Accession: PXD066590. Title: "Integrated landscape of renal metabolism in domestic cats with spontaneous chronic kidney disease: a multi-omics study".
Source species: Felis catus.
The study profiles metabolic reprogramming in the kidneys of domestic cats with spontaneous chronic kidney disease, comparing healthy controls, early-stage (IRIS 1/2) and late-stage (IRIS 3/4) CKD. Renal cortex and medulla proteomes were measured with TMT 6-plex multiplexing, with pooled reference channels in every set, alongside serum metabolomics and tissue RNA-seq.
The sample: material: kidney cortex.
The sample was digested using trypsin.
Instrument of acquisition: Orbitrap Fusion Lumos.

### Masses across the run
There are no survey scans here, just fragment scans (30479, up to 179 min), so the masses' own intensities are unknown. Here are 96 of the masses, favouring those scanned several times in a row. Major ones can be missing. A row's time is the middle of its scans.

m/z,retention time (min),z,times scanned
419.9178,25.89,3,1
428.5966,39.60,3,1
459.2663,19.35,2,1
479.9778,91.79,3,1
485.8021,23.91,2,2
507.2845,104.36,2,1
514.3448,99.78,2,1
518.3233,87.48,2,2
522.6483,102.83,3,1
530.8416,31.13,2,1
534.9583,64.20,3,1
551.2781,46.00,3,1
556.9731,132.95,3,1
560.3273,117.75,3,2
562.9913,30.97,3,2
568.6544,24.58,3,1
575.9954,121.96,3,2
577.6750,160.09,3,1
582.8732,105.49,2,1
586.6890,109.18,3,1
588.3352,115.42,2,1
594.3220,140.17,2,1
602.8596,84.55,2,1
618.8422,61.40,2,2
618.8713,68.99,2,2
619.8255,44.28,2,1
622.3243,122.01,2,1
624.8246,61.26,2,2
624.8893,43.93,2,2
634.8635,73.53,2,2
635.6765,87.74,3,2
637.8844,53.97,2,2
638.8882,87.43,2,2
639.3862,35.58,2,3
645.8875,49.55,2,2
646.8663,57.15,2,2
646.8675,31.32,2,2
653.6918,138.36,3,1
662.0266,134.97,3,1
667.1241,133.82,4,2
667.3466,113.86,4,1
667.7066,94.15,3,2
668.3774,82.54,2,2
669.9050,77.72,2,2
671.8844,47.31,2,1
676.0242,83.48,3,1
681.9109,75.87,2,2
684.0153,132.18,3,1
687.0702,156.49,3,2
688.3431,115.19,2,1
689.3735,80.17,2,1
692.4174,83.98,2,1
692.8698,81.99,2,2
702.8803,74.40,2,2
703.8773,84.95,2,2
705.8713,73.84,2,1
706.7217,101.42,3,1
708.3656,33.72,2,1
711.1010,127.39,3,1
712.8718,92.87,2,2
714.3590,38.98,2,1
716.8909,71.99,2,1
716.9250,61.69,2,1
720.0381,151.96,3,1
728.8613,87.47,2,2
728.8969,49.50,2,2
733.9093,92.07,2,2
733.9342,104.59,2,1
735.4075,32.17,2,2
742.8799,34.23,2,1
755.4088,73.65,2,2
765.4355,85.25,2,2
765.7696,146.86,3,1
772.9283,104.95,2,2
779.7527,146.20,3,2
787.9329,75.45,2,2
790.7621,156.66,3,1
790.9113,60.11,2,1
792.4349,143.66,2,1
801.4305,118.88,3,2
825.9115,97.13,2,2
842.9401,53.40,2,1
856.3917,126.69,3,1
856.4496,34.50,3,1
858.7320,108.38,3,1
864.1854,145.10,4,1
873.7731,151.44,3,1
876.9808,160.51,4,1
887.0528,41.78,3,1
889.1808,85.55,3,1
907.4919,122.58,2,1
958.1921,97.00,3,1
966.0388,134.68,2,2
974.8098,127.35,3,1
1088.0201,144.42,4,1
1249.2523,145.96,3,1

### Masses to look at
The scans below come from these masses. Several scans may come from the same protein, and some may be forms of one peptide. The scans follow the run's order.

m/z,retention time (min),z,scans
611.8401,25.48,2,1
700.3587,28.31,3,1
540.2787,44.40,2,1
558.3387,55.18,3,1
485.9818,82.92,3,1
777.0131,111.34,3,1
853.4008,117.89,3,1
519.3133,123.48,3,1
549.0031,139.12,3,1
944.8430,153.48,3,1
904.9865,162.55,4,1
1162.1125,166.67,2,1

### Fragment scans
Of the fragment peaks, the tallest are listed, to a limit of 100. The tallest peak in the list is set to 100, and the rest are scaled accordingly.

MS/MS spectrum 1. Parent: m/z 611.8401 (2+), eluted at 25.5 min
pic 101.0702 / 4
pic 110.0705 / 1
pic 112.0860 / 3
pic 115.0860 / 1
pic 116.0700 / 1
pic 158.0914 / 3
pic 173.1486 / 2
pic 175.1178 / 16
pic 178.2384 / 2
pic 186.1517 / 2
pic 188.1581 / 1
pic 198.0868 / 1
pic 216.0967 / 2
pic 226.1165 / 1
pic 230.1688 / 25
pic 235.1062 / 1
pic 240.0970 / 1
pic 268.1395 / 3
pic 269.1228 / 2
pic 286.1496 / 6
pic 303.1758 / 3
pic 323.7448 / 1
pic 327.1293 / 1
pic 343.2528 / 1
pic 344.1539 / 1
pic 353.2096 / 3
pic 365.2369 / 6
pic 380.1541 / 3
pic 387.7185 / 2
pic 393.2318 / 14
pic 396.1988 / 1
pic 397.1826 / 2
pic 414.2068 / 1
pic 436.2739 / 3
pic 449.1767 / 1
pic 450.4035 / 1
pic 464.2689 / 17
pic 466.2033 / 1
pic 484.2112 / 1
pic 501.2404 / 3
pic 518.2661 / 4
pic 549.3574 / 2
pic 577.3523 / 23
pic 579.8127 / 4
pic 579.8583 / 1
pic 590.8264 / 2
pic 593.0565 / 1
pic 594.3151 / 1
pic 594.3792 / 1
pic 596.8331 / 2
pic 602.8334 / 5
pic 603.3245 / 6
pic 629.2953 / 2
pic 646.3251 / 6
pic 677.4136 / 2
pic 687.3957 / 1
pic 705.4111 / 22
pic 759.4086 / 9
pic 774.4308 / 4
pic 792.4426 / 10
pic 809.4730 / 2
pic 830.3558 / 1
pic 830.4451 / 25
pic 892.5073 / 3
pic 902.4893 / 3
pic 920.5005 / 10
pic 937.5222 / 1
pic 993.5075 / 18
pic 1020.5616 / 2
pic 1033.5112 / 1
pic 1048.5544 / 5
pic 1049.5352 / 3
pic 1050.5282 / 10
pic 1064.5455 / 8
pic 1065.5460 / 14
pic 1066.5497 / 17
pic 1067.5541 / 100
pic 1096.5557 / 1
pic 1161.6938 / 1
Proposed peptide: [TMT6plex]-YALQSQQR, probability 0.99
From: Acetyl-CoA acyltransferase 2 (ACAA2, A0ABI7Y556)
Peak assignments:
* 175.12 = y1
* 303.18 = y2
* 518.27 = y4
* 646.33 = y5
* 759.41 = y6
* 830.45 = y7
* 393.23 = b1
* 464.27 = b2
* 577.35 = b3
* 705.41 = b4
* 792.44 = b5
* 920.50 = b6
* 1048.55 = b7
* 158.09 = y1-NH3
* 286.15 = y2-NH3
* 414.21 = y3-NH3
* 501.24 = y4-NH3
* 629.30 = y5-NH3
* 687.40 = b4-H2O
* 774.43 = b5-H2O
* 902.49 = b6-H2O
* 365.24 = a1
* 436.27 = a2
* 549.36 = a3
* 677.41 = a4
* 892.51 = a6
* 1020.56 = a7
* 602.83 = parent-H2O^2
* 603.32 = parent-NH3^2
* 198.09 = QS-H2O internal
* 216.10 = QS internal
* 344.15 = QSQ internal
* 101.07 = immonium Q
* 112.09 = immonium R-NH3
* 230.17 = tag ion

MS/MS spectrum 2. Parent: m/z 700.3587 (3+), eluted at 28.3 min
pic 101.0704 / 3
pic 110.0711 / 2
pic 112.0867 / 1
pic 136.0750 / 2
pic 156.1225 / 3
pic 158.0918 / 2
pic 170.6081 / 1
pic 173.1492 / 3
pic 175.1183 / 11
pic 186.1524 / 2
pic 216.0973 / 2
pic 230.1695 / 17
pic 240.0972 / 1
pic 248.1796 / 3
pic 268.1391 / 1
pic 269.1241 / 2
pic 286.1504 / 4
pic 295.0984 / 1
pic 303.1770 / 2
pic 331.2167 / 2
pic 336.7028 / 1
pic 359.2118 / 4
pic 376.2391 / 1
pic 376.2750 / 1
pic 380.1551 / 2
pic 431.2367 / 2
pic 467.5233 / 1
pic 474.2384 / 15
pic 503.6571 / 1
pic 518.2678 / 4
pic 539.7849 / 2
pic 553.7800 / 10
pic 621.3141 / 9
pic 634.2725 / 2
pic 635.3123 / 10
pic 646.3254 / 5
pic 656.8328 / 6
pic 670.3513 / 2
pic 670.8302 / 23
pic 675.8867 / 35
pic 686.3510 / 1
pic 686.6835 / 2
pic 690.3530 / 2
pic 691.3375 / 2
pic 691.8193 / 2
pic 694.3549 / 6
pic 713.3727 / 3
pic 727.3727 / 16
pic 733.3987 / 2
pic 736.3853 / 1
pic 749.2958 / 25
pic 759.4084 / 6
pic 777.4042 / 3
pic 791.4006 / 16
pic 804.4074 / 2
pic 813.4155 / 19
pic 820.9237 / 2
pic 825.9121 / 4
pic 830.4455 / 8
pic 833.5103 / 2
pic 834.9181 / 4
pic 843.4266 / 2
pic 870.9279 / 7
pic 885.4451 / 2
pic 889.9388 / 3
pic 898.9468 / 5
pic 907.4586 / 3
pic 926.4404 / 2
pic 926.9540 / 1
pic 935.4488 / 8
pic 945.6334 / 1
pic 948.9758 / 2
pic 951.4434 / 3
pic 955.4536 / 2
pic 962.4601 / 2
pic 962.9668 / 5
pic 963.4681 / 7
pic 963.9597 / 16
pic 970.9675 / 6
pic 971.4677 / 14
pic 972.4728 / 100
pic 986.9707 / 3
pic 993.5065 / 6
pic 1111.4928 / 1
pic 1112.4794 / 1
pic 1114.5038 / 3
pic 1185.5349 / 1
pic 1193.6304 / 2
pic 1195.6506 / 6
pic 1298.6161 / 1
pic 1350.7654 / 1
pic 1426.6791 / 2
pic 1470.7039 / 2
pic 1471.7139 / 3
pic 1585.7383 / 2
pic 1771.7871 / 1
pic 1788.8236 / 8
Compared with scan 1, the neutral mass is about 876.39 Da heavier. Recurring here: scan 1's y1, y2, y4, y5, y6 and y7.
Proposed peptide: [TMT6plex]-EDC[Carbamidomethyl]DK[TMT6plex]YALQSQQR, probability 0.99
From: Acetyl-CoA acyltransferase 2 (ACAA2, A0ABI7Y556)
Peak assignments:
* 175.12 = y1
* 303.18 = y2
* 431.24 = y3
* 518.27 = y4
* 646.33 = y5
* 759.41 = y6
* 830.45 = y7
* 993.51 = y8
* 1350.77 = y9
* 675.89 = y9^2
* 733.40 = y10^2
* 813.42 = y11^2
* 870.93 = y12^2
* 359.21 = b1
* 474.24 = b2
* 634.27 = b3
* 749.30 = b4
* 553.78 = b5^2
* 635.31 = b6^2
* 670.83 = b7^2
* 727.37 = b8^2
* 791.40 = b9^2
* 834.92 = b10^2
* 898.95 = b11^2
* 962.97 = b12^2
* 158.09 = y1-NH3
* 286.15 = y2-NH3
* 804.41 = y11-H2O^2
* 825.91 = b10-H2O^2
* 889.94 = b11-H2O^2
* 331.22 = a1
* 694.35 = parent-H2O^3
* 216.10 = QS internal
* 101.07 = immonium Q
* 112.09 = immonium R-NH3
* 136.08 = immonium Y
* 230.17 = tag ion
* 963.47 = b12^2 13C

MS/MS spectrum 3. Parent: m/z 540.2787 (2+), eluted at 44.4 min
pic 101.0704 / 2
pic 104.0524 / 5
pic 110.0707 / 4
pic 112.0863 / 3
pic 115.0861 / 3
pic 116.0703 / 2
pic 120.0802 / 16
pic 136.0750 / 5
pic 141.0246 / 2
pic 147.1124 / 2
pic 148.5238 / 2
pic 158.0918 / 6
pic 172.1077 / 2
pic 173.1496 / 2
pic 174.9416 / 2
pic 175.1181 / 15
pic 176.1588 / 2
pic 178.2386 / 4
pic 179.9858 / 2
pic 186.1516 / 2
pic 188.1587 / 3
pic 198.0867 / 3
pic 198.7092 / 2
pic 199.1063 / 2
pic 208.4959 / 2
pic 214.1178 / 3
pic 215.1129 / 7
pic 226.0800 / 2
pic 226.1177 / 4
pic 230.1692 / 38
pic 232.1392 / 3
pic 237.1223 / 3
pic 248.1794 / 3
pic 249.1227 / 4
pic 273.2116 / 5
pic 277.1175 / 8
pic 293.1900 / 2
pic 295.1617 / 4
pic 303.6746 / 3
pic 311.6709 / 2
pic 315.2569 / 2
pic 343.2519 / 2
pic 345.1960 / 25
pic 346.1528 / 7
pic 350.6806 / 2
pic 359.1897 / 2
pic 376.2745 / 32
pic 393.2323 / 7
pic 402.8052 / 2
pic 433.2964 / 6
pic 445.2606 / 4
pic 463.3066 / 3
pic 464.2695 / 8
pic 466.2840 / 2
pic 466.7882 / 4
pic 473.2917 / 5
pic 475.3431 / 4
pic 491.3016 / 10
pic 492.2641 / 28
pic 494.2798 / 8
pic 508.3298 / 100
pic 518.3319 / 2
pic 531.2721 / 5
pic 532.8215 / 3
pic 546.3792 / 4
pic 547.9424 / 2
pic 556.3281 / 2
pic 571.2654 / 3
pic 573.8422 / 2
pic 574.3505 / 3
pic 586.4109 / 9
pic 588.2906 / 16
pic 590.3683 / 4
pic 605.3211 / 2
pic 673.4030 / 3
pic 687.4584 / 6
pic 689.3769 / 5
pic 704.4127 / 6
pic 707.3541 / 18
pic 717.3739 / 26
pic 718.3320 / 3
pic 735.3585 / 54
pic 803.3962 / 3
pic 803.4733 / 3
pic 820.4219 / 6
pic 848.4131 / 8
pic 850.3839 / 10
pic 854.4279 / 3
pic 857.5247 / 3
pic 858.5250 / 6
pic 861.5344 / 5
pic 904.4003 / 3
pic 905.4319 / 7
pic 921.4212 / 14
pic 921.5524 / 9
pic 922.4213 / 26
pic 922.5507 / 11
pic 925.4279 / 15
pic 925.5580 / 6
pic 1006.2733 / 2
Proposed peptide: [TMT6plex]-DFPQMGR, probability 0.95
From: Tr-type G domain-containing protein (GSPT1, A0ABI7W9G8)
Peak assignments:
* 175.12 = y1
* 232.14 = y2
* 588.29 = y5
* 735.36 = y6
* 345.20 = b1
* 492.26 = b2
* 717.37 = b4
* 848.41 = b5
* 905.43 = b6
* 158.09 = y1-NH3
* 215.11 = y2-NH3
* 346.15 = y3-NH3
* 571.27 = y5-NH3
* 718.33 = y6-NH3
* 464.27 = a2
* 689.38 = a4
* 820.42 = a5
* 531.27 = parent-H2O^2
* 101.07 = immonium Q
* 104.05 = immonium M
* 112.09 = immonium R-NH3
* 120.08 = immonium F
* 230.17 = tag ion

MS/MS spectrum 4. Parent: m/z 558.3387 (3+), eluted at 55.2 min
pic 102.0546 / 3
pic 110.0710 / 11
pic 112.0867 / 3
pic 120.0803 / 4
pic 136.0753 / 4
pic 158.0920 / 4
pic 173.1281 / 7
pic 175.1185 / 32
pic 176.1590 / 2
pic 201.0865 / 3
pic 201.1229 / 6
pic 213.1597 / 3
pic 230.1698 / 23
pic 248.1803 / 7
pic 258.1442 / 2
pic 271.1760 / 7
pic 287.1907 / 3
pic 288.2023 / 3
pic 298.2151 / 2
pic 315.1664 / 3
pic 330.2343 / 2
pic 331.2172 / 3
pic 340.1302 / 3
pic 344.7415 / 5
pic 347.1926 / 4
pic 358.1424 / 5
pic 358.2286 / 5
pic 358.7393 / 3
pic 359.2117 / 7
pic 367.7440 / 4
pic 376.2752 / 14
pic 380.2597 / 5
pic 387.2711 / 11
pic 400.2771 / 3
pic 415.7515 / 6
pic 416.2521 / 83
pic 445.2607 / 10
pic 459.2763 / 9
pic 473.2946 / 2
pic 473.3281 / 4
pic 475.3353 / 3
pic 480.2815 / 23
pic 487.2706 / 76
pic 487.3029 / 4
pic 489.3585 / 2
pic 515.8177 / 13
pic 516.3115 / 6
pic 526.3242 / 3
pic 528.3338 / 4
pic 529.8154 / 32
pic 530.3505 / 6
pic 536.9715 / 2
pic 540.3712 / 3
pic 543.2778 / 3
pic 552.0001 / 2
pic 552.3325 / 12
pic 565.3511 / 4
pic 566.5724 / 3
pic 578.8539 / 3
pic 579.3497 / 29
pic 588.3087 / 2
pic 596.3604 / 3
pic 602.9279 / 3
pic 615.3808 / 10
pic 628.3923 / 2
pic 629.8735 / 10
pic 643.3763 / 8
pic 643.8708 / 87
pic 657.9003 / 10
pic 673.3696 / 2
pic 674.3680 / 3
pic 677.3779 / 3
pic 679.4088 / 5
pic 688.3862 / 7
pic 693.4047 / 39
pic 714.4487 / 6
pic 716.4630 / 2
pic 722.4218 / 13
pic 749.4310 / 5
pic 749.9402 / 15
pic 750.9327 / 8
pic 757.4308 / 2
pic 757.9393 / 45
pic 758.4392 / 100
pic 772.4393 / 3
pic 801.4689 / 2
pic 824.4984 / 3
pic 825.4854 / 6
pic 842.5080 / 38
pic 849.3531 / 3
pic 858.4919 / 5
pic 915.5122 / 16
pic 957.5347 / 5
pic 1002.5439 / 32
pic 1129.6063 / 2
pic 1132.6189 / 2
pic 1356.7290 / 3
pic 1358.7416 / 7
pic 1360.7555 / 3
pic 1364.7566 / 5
Proposed peptide: [TMT6plex]-EK[TMT6plex]DQVVEVLR, probability 0.99
From: 2-hydroxyacyl-CoA lyase 2 (ILVBL, A0ABI7ZVR3)
Peak assignments:
* 175.12 = y1
* 288.20 = y2
* 387.27 = y3
* 516.31 = y4
* 615.38 = y5
* 714.45 = y6
* 842.51 = y7
* 957.53 = y8
* 657.90 = y9^2
* 359.21 = b1
* 716.46 = b2
* 358.74 = b2^2
* 416.25 = b3^2
* 480.28 = b4^2
* 529.82 = b5^2
* 579.35 = b6^2
* 643.87 = b7^2
* 693.40 = b8^2
* 749.94 = b9^2
* 158.09 = y1-NH3
* 271.18 = y2-NH3
* 824.50 = y7-H2O
* 825.49 = y7-NH3
* 331.22 = a1
* 552.33 = parent-H2O^3
* 213.16 = VL internal
* 473.29 = K[TMT6plex]D internal
* 102.05 = immonium E
* 112.09 = immonium R-NH3
* 230.17 = tag ion

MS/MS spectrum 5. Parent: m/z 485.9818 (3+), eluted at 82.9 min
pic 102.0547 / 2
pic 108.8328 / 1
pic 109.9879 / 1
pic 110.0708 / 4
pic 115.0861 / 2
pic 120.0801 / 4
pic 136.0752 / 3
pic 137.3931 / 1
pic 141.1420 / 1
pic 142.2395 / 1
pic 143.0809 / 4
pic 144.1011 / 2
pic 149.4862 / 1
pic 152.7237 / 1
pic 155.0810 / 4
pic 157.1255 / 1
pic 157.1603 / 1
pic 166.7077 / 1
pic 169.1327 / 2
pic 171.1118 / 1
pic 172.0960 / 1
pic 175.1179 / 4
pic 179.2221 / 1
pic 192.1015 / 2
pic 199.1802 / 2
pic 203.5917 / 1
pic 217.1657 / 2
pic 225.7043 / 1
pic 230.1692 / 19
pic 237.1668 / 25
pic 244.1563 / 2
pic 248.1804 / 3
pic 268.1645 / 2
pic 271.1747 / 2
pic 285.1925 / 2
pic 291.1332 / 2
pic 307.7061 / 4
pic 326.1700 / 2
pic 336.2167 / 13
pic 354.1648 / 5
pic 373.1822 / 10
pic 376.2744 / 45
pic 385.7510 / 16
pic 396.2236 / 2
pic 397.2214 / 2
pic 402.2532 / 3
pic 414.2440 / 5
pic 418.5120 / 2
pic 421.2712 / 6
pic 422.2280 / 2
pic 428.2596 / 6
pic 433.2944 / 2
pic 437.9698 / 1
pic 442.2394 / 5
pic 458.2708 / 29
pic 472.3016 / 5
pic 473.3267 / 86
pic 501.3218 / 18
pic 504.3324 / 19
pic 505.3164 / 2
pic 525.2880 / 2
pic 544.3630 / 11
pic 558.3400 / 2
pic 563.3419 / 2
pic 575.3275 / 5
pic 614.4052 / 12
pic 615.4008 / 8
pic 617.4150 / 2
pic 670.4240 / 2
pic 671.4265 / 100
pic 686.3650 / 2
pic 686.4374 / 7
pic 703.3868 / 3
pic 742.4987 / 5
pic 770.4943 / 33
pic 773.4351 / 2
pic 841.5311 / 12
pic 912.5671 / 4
Proposed peptide: [TMT6plex]-ATVLGVAAAPK[TMT6plex], probability 0.99
From: Lysosomal alpha-glucosidase (GAA, A0ABI7Z3L8)
Peak assignments:
* 376.27 = y1
* 473.33 = y2
* 237.17 = y2^2
* 544.36 = y3
* 615.40 = y4
* 686.44 = y5
* 402.25 = b2
* 501.32 = b3
* 614.41 = b4
* 671.43 = b5
* 770.49 = b6
* 841.53 = b7
* 912.57 = b8
* 742.50 = a6
* 115.09 = AA-CO internal
* 143.08 = AA internal
* 171.11 = LG internal
* 230.17 = tag ion

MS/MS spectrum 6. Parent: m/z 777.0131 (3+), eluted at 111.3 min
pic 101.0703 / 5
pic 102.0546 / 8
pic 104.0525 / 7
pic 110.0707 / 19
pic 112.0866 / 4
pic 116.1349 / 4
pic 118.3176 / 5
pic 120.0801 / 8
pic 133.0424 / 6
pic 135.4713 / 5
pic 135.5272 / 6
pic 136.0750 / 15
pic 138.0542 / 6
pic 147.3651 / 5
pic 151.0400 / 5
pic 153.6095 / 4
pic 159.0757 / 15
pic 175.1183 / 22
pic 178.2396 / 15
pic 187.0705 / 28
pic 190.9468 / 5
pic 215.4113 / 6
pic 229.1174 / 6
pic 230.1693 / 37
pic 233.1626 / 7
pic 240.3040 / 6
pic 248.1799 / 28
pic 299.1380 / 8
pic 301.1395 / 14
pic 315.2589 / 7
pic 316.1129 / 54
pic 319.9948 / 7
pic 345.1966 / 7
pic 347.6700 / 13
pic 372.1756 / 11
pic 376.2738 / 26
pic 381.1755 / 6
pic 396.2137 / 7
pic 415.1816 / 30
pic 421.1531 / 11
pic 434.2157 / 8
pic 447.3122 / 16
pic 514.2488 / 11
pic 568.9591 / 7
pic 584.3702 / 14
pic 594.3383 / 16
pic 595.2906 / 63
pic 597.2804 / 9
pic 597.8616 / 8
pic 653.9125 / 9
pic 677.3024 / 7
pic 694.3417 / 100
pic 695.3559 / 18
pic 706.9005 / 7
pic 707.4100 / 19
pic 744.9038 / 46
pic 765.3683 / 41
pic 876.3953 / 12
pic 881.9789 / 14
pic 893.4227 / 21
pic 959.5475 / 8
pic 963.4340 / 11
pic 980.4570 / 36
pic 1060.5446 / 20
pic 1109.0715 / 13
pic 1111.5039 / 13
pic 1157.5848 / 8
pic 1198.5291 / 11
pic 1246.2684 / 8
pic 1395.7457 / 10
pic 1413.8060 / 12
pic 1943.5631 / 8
Proposed peptide: DAEVVLC[Carbamidomethyl]GGTESMSQAPYC[Carbamidomethyl]VR, probability 0.99
From: Acetyl-CoA acyltransferase 2 (ACAA2, A0ABI7Y556)
Peak assignments:
* 175.12 = y1
* 434.22 = y3
* 597.28 = y4
* 347.67 = y5^2
* 765.37 = y6
* 893.42 = y7
* 980.46 = y8
* 1111.50 = y9
* 1198.53 = y10
* 187.07 = b2
* 316.11 = b3
* 415.18 = b4
* 514.25 = b5
* 677.30 = y5-NH3
* 876.40 = y7-NH3
* 963.43 = y8-NH3
* 159.08 = a2
* 229.12 = EV internal
* 421.15 = PYC[Carbamidomethyl] internal
* 101.07 = immonium Q
* 102.05 = immonium E
* 104.05 = immonium M
* 112.09 = immonium R-NH3
* 133.04 = immonium C(cam)
* 136.08 = immonium Y

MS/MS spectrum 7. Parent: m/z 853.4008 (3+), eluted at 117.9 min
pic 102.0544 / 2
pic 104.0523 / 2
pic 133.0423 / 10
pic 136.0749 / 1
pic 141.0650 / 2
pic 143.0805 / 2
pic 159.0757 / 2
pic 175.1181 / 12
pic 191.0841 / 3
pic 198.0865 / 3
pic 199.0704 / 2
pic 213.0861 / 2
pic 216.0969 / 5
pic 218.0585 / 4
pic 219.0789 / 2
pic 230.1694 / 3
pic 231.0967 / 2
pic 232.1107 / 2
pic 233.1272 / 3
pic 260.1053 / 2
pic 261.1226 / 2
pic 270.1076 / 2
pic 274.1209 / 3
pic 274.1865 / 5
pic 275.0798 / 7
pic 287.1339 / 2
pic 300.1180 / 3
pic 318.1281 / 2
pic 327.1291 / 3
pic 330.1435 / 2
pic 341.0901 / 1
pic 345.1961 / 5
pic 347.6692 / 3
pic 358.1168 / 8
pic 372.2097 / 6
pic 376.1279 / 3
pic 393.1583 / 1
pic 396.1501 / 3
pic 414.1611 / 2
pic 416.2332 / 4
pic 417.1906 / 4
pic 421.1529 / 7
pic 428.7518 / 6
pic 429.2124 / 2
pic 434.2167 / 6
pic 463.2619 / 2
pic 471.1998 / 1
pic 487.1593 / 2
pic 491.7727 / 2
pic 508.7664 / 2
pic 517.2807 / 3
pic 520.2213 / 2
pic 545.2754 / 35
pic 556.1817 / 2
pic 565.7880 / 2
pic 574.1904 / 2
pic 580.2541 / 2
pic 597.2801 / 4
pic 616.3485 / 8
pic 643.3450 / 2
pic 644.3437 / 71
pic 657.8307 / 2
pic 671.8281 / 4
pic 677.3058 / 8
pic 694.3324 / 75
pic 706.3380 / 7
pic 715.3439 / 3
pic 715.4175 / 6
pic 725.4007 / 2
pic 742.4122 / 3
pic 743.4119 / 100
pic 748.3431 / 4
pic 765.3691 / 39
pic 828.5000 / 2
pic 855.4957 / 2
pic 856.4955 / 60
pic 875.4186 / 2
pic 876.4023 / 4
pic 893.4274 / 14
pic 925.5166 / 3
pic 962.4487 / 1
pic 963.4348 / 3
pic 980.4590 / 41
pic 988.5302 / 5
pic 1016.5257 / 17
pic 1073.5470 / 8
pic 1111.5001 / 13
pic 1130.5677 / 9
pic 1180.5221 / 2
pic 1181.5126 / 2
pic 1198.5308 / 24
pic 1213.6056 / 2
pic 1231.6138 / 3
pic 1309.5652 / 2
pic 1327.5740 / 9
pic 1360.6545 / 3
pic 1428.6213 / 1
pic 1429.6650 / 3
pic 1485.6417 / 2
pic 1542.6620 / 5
Relative to scan 6, this peptide measures about 229.16 Da heavier. Shared peaks include that scan's y3, y4, y5^2, y6, y7, y8, y9 and y10. Moved by the same mass: that scan's b2 to 416.23, b3 to 545.28, b4 to 644.34, b5 to 743.41.
Proposed peptide: [TMT6plex]-DAEVVLC[Carbamidomethyl]GGTESMSQAPYC[Carbamidomethyl]VR, probability 0.99
From: Acetyl-CoA acyltransferase 2 (ACAA2, A0ABI7Y556)
Peak assignments:
* 175.12 = y1
* 274.19 = y2
* 434.22 = y3
* 597.28 = y4
* 694.33 = y5
* 347.67 = y5^2
* 765.37 = y6
* 893.43 = y7
* 980.46 = y8
* 1111.50 = y9
* 1198.53 = y10
* 1327.57 = y11
* 1428.62 = y12
* 1485.64 = y13
* 1542.66 = y14
* 345.20 = b1
* 416.23 = b2
* 545.28 = b3
* 644.34 = b4
* 743.41 = b5
* 856.50 = b6
* 1016.53 = b7
* 1073.55 = b8
* 1130.57 = b9
* 1231.61 = b10
* 1360.65 = b11
* 417.19 = y3-NH3
* 580.25 = y4-NH3
* 677.31 = y5-NH3
* 748.34 = y6-NH3
* 876.40 = y7-NH3
* 962.45 = y8-H2O
* 963.43 = y8-NH3
* 1180.52 = y10-H2O
* 1181.51 = y10-NH3
* 1309.57 = y11-H2O
* 725.40 = b5-H2O
* 1213.61 = b10-H2O
* 517.28 = a3
* 616.35 = a4
* 715.42 = a5
* 828.50 = a6
* 988.53 = a7
* 141.07 = GT-H2O internal
* 159.08 = GT internal
* 191.08 = SM-CO internal
* 198.09 = SQ-H2O internal
* 213.09 = TE-H2O internal
* 216.10 = SQ internal
* 218.06 = C[Carbamidomethyl]G internal
* 219.08 = SM internal
* 231.10 = TE internal
* 232.11 = C[Carbamidomethyl]V-CO internal
* 233.13 = PY-CO internal
* 260.11 = C[Carbamidomethyl]V internal
* 261.12 = PY internal
* 274.12 = LC[Carbamidomethyl] internal
* 275.08 = C[Carbamidomethyl]GG internal
* 287.13 = SQA internal
* 300.12 = TES-H2O internal
* 318.13 = TES internal
* 376.13 = C[Carbamidomethyl]GGT internal
* 421.15 = PYC[Carbamidomethyl] internal
* 520.22 = PYC[Carbamidomethyl]V internal
* 102.05 = immonium E
* 104.05 = immonium M
* 133.04 = immonium C(cam)
* 136.07 = immonium Y
* 230.17 = tag ion

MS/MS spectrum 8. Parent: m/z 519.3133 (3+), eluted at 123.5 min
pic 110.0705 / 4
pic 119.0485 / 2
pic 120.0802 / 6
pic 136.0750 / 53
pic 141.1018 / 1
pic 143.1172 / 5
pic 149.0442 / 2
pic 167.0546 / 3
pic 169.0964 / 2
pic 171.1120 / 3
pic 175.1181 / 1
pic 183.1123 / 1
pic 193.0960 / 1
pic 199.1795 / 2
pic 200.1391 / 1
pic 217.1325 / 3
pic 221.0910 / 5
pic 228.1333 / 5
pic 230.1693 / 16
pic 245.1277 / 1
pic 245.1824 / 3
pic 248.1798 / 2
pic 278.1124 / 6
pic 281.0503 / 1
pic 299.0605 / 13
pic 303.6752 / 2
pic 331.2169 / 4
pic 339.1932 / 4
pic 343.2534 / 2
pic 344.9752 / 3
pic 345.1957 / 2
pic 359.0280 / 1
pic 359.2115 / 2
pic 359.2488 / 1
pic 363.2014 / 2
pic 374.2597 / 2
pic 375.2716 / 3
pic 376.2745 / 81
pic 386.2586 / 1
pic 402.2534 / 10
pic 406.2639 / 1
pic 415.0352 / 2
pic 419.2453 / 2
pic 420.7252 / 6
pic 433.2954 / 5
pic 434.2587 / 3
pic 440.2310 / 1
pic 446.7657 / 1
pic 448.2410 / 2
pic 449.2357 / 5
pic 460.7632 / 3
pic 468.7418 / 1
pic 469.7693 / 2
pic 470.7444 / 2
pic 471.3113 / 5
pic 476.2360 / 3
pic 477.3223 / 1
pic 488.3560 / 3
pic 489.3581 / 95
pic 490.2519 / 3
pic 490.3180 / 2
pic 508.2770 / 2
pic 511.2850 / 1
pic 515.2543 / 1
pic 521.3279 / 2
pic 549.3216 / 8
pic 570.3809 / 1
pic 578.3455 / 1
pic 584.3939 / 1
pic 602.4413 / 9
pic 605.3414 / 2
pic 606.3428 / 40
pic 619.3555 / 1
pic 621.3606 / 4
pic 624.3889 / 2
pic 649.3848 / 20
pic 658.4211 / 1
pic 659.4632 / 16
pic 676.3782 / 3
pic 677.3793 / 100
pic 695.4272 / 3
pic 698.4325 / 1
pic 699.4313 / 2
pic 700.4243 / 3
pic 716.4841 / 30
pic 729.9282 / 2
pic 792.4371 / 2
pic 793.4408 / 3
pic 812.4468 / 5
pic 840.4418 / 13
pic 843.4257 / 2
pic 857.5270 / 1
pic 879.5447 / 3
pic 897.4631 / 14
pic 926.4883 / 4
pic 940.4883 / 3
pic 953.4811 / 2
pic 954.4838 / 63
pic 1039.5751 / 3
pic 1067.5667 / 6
Proposed peptide: [TMT6plex]-TAFGAYGGLLK[TMT6plex], probability 0.99
From: Acetyl-CoA acyltransferase 2 (ACAA2, A0ABI7Y556)
Peak assignments:
* 376.27 = y1
* 489.36 = y2
* 245.18 = y2^2
* 602.44 = y3
* 659.46 = y4
* 716.48 = y5
* 879.54 = y6
* 331.22 = b1
* 402.25 = b2
* 549.32 = b3
* 606.34 = b4
* 677.38 = b5
* 840.44 = b6
* 897.46 = b7
* 954.48 = b8
* 1067.57 = b9
* 359.25 = y1-NH3
* 374.26 = a2
* 521.33 = a3
* 578.35 = a4
* 649.38 = a5
* 812.45 = a6
* 926.49 = a8
* 1039.58 = a9
* 143.12 = GL-CO internal
* 171.11 = GL internal
* 193.10 = YG-CO internal
* 221.09 = YG internal
* 228.13 = GGL internal
* 278.11 = YGG internal
* 120.08 = immonium F
* 136.08 = immonium Y
* 230.17 = tag ion

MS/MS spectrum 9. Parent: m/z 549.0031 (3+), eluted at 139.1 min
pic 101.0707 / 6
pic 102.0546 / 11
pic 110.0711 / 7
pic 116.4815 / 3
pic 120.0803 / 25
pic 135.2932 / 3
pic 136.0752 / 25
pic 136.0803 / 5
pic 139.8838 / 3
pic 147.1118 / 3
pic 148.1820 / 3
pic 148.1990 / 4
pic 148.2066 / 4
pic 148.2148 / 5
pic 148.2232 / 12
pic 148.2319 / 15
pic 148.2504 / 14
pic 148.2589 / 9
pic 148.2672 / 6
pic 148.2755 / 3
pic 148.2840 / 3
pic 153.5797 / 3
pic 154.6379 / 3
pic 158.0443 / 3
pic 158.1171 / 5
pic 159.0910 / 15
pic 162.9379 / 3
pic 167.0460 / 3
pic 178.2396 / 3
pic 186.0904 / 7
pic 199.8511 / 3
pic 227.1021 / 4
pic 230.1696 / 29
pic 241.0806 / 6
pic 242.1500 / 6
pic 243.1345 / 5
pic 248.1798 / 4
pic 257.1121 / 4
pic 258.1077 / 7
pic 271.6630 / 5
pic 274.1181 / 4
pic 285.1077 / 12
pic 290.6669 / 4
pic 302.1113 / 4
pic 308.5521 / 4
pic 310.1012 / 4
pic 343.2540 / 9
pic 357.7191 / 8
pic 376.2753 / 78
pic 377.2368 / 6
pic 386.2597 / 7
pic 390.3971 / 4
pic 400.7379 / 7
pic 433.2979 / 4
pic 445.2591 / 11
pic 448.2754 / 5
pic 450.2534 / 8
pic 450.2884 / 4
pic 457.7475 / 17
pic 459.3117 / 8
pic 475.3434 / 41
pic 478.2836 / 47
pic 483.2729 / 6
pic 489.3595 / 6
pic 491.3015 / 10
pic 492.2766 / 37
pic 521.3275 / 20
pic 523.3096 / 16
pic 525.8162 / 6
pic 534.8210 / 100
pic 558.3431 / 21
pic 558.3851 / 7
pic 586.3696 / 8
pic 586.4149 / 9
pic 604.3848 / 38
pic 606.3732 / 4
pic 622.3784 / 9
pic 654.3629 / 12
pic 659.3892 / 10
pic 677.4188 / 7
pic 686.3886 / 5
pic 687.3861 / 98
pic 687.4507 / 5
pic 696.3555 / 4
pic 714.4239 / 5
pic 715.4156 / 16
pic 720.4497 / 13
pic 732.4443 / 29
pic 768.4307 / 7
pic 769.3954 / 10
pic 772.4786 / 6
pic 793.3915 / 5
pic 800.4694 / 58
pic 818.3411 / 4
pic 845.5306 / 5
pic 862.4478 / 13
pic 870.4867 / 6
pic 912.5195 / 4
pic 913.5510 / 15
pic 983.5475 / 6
Proposed peptide: [TMT6plex]-GSALELLQEVK[TMT6plex], probability 0.99
From: RING-type E3 ubiquitin transferase (TRIM21, A0ABI7ZPY1)
Peak assignments:
* 376.28 = y1
* 475.34 = y2
* 604.38 = y3
* 732.44 = y4
* 845.53 = y5
* 445.26 = b3
* 558.34 = b4
* 687.39 = b5
* 800.47 = b6
* 913.55 = b7
* 586.37 = y3-H2O
* 715.42 = y4-NH3
* 357.72 = y4-H2O^2
* 659.39 = a5
* 772.48 = a6
* 101.07 = immonium Q
* 102.05 = immonium E
* 230.17 = tag ion

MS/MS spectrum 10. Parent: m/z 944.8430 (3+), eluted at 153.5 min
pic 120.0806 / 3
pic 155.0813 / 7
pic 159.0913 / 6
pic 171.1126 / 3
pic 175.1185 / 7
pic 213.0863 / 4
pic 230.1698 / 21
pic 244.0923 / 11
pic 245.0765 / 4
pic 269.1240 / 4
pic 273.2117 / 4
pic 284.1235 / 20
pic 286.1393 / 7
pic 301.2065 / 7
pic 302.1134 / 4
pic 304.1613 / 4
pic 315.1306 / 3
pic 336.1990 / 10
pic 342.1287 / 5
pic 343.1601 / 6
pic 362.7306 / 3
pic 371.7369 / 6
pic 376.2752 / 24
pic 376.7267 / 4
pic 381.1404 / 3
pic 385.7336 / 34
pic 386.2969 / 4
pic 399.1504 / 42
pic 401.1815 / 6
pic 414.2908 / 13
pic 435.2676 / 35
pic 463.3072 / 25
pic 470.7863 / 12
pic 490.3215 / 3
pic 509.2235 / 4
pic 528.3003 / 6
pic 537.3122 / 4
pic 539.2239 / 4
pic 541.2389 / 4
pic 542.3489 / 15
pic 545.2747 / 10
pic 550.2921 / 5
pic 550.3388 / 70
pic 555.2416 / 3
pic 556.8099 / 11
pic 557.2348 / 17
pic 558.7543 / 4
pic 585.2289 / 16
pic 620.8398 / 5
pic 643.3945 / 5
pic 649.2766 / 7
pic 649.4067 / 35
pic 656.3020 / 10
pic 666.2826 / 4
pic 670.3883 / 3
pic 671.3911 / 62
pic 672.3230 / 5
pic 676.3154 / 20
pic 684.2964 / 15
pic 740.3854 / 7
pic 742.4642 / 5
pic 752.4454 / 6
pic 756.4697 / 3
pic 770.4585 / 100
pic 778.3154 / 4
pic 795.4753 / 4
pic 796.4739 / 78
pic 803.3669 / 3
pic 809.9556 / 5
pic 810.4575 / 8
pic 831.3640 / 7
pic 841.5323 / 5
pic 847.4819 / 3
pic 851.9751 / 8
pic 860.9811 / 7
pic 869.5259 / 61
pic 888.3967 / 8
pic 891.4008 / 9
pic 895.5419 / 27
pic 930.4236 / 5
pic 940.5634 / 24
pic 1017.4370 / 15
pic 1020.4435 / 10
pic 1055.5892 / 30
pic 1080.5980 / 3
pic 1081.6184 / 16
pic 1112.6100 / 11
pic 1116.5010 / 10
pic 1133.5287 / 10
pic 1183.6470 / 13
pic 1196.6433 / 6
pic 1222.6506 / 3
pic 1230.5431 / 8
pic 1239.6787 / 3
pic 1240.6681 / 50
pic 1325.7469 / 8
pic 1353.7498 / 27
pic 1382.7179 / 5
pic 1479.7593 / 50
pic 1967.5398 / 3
Proposed peptide: [TMT6plex]-AIQEVVADGAGLPGEDWVFVSSK[TMT6plex], probability 0.99
From: GDP-L-fucose synthase (GFUS, A0ABI7VUK0)
Peak assignments:
* 376.28 = y1
* 463.31 = y2
* 550.34 = y3
* 649.41 = y4
* 796.47 = y5
* 895.54 = y6
* 1081.62 = y7
* 1196.64 = y8
* 1382.72 = y10
* 1479.76 = y11
* 740.39 = y11^2
* 301.21 = b1
* 414.29 = b2
* 542.35 = b3
* 671.39 = b4
* 770.46 = b5
* 869.53 = b6
* 940.56 = b7
* 1055.59 = b8
* 1112.61 = b9
* 1183.65 = b10
* 1240.67 = b11
* 1353.75 = b12
* 752.45 = b5-H2O
* 1222.65 = b11-H2O
* 273.21 = a1
* 386.30 = a2
* 643.39 = a4
* 742.46 = a5
* 841.53 = a6
* 155.08 = PG internal
* 171.11 = VA internal
* 244.09 = ADG internal
* 245.08 = ED internal
* 284.12 = PGE internal
* 286.14 = VAD internal
* 302.11 = DW internal
* 315.13 = ADGA internal
* 343.16 = VADG internal
* 399.15 = PGED internal
* 401.18 = DWV internal
* 585.23 = PGEDW internal
* 684.30 = PGEDWV internal
* 120.08 = immonium F
* 159.09 = immonium W
* 230.17 = tag ion

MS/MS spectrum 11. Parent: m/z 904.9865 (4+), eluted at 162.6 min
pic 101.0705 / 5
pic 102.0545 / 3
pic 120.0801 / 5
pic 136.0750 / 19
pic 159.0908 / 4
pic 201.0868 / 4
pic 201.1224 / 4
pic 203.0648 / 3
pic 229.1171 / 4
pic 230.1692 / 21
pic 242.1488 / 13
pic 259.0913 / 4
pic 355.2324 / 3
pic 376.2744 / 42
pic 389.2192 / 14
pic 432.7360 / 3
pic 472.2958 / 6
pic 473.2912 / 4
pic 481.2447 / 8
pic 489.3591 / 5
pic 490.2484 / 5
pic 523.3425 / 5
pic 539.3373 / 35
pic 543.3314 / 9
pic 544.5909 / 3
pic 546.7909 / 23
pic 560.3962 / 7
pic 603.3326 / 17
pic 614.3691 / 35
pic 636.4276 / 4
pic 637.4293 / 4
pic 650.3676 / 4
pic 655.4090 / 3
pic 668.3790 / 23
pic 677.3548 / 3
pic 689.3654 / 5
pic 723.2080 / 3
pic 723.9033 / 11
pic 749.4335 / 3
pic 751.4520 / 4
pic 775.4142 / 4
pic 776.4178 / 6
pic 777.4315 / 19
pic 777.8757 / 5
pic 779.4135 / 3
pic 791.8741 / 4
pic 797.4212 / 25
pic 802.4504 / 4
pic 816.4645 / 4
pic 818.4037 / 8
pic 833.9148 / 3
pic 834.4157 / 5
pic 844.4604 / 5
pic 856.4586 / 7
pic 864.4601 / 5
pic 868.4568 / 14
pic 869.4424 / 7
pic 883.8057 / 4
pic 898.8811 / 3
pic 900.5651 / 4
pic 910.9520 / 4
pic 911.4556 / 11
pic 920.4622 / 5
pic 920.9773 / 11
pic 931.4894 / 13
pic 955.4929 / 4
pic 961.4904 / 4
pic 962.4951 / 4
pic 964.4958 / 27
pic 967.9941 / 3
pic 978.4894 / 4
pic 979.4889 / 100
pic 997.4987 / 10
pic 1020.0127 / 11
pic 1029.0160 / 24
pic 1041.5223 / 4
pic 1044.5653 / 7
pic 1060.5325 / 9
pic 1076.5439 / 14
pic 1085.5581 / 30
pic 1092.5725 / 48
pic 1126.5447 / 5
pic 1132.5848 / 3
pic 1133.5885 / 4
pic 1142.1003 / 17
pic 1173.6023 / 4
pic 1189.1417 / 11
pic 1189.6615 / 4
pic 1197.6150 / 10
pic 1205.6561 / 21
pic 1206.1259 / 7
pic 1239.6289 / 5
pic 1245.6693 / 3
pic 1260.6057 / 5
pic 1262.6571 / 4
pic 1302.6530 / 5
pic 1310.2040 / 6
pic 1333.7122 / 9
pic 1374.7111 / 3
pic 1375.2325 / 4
Proposed peptide: [TMT6plex]-LEAAYSDLLQLLESEK[TMT6plex]DLEEAEEYK[TMT6plex] as its M+1 isotope, probability 0.99
From: Tubulin-specific chaperone A (TBCA, A0ABI7YUD5)
Peak assignments:
* 376.27 = y1
* 539.34 = y2
* 668.38 = y3
* 797.42 = y4
* 868.46 = y5
* 997.50 = y6
* 1126.54 = y7
* 1239.63 = y8
* 856.46 = y10^2
* 920.98 = y11^2
* 964.50 = y12^2
* 1029.02 = y13^2
* 1085.56 = y14^2
* 1142.10 = y15^2
* 1206.13 = y16^2
* 472.30 = b2
* 543.33 = b3
* 614.37 = b4
* 777.43 = b5
* 864.46 = b6
* 979.49 = b7
* 1092.57 = b8
* 1205.66 = b9
* 1333.71 = b10
* 1189.14 = b17^2
* 1310.20 = b19^2
* 650.37 = y3-H2O
* 779.41 = y4-H2O
* 490.25 = y6-H2O^2
* 955.49 = y12-H2O^2
* 1020.01 = y13-H2O^2
* 1076.54 = y14-H2O^2
* 1133.59 = y15-NH3^2
* 1197.62 = y16-NH3^2
* 749.43 = a5
* 201.09 = EA internal
* 201.12 = DL-CO internal
* 203.06 = SD internal
* 229.12 = DL internal
* 242.15 = LQ internal
* 259.09 = EE internal
* 355.23 = LLQ internal
* 473.29 = K[TMT6plex]D internal
* 689.37 = SEK[TMT6plex]D internal
* 101.07 = immonium Q
* 102.05 = immonium E
* 136.08 = immonium Y
* 230.17 = tag ion

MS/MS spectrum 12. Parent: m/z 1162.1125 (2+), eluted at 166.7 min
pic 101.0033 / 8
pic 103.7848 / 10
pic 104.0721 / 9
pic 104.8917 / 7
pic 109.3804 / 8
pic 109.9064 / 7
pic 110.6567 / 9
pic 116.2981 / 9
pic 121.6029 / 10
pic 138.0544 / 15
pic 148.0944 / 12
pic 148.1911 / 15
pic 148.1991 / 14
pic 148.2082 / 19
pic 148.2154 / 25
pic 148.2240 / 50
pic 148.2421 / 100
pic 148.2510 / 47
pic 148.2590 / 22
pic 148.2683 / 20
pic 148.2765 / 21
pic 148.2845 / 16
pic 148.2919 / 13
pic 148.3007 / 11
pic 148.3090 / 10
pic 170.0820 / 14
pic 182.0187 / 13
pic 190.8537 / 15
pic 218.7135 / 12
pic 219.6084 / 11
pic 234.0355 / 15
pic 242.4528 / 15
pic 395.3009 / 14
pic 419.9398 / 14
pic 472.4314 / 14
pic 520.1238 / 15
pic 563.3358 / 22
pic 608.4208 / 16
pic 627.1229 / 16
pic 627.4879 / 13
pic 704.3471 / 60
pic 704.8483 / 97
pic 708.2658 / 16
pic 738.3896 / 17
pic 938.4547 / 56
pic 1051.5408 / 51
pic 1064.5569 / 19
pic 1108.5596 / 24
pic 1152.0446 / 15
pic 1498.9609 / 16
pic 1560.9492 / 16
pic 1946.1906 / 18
Proposed peptide: [TMT6plex]-YAVGSAC[Carbamidomethyl]IGGGQGIAVIIESTA, probability 0.60
From: Acetyl-CoA acyltransferase 2 (ACAA2, A0ABI7Y556), if the peptide is right
Peak assignments:
* 563.34 = b3
* 938.45 = b7
* 1051.54 = b8
* 1108.56 = b9

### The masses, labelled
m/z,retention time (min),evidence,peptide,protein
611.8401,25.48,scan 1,[TMT6plex]-YALQSQQR,ACAA2
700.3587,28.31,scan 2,[TMT6plex]-EDC[Carbamidomethyl]DK[TMT6plex]YALQSQQR,ACAA2
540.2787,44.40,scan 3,[TMT6plex]-DFPQMGR,GSPT1
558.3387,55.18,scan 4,[TMT6plex]-EK[TMT6plex]DQVVEVLR,ILVBL
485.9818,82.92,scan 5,[TMT6plex]-ATVLGVAAAPK[TMT6plex],GAA
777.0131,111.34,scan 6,DAEVVLC[Carbamidomethyl]GGTESMSQAPYC[Carbamidomethyl]VR,ACAA2
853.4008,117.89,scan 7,[TMT6plex]-DAEVVLC[Carbamidomethyl]GGTESMSQAPYC[Carbamidomethyl]VR,ACAA2
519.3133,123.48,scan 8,[TMT6plex]-TAFGAYGGLLK[TMT6plex],ACAA2
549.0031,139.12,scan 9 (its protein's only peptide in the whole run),[TMT6plex]-GSALELLQEVK[TMT6plex],TRIM21 (rests on one peptide)
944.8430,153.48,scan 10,[TMT6plex]-AIQEVVADGAGLPGEDWVFVSSK[TMT6plex],GFUS
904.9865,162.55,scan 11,[TMT6plex]-LEAAYSDLLQLLESEK[TMT6plex]DLEEAEEYK[TMT6plex] as its M+1 isotope,TBCA
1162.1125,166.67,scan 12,[TMT6plex]-YAVGSAC[Carbamidomethyl]IGGGQGIAVIIESTA (uncertain),"ACAA2, if the peptide is right"

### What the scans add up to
- Scans 1, 2, 6, 7 and 8: 4 peptides of Acetyl-CoA acyltransferase 2 (ACAA2, A0ABI7Y556). These scans cover residues 15-25, 110-130 and 177-189 of its 397 residues. Scan 12 may belong here too.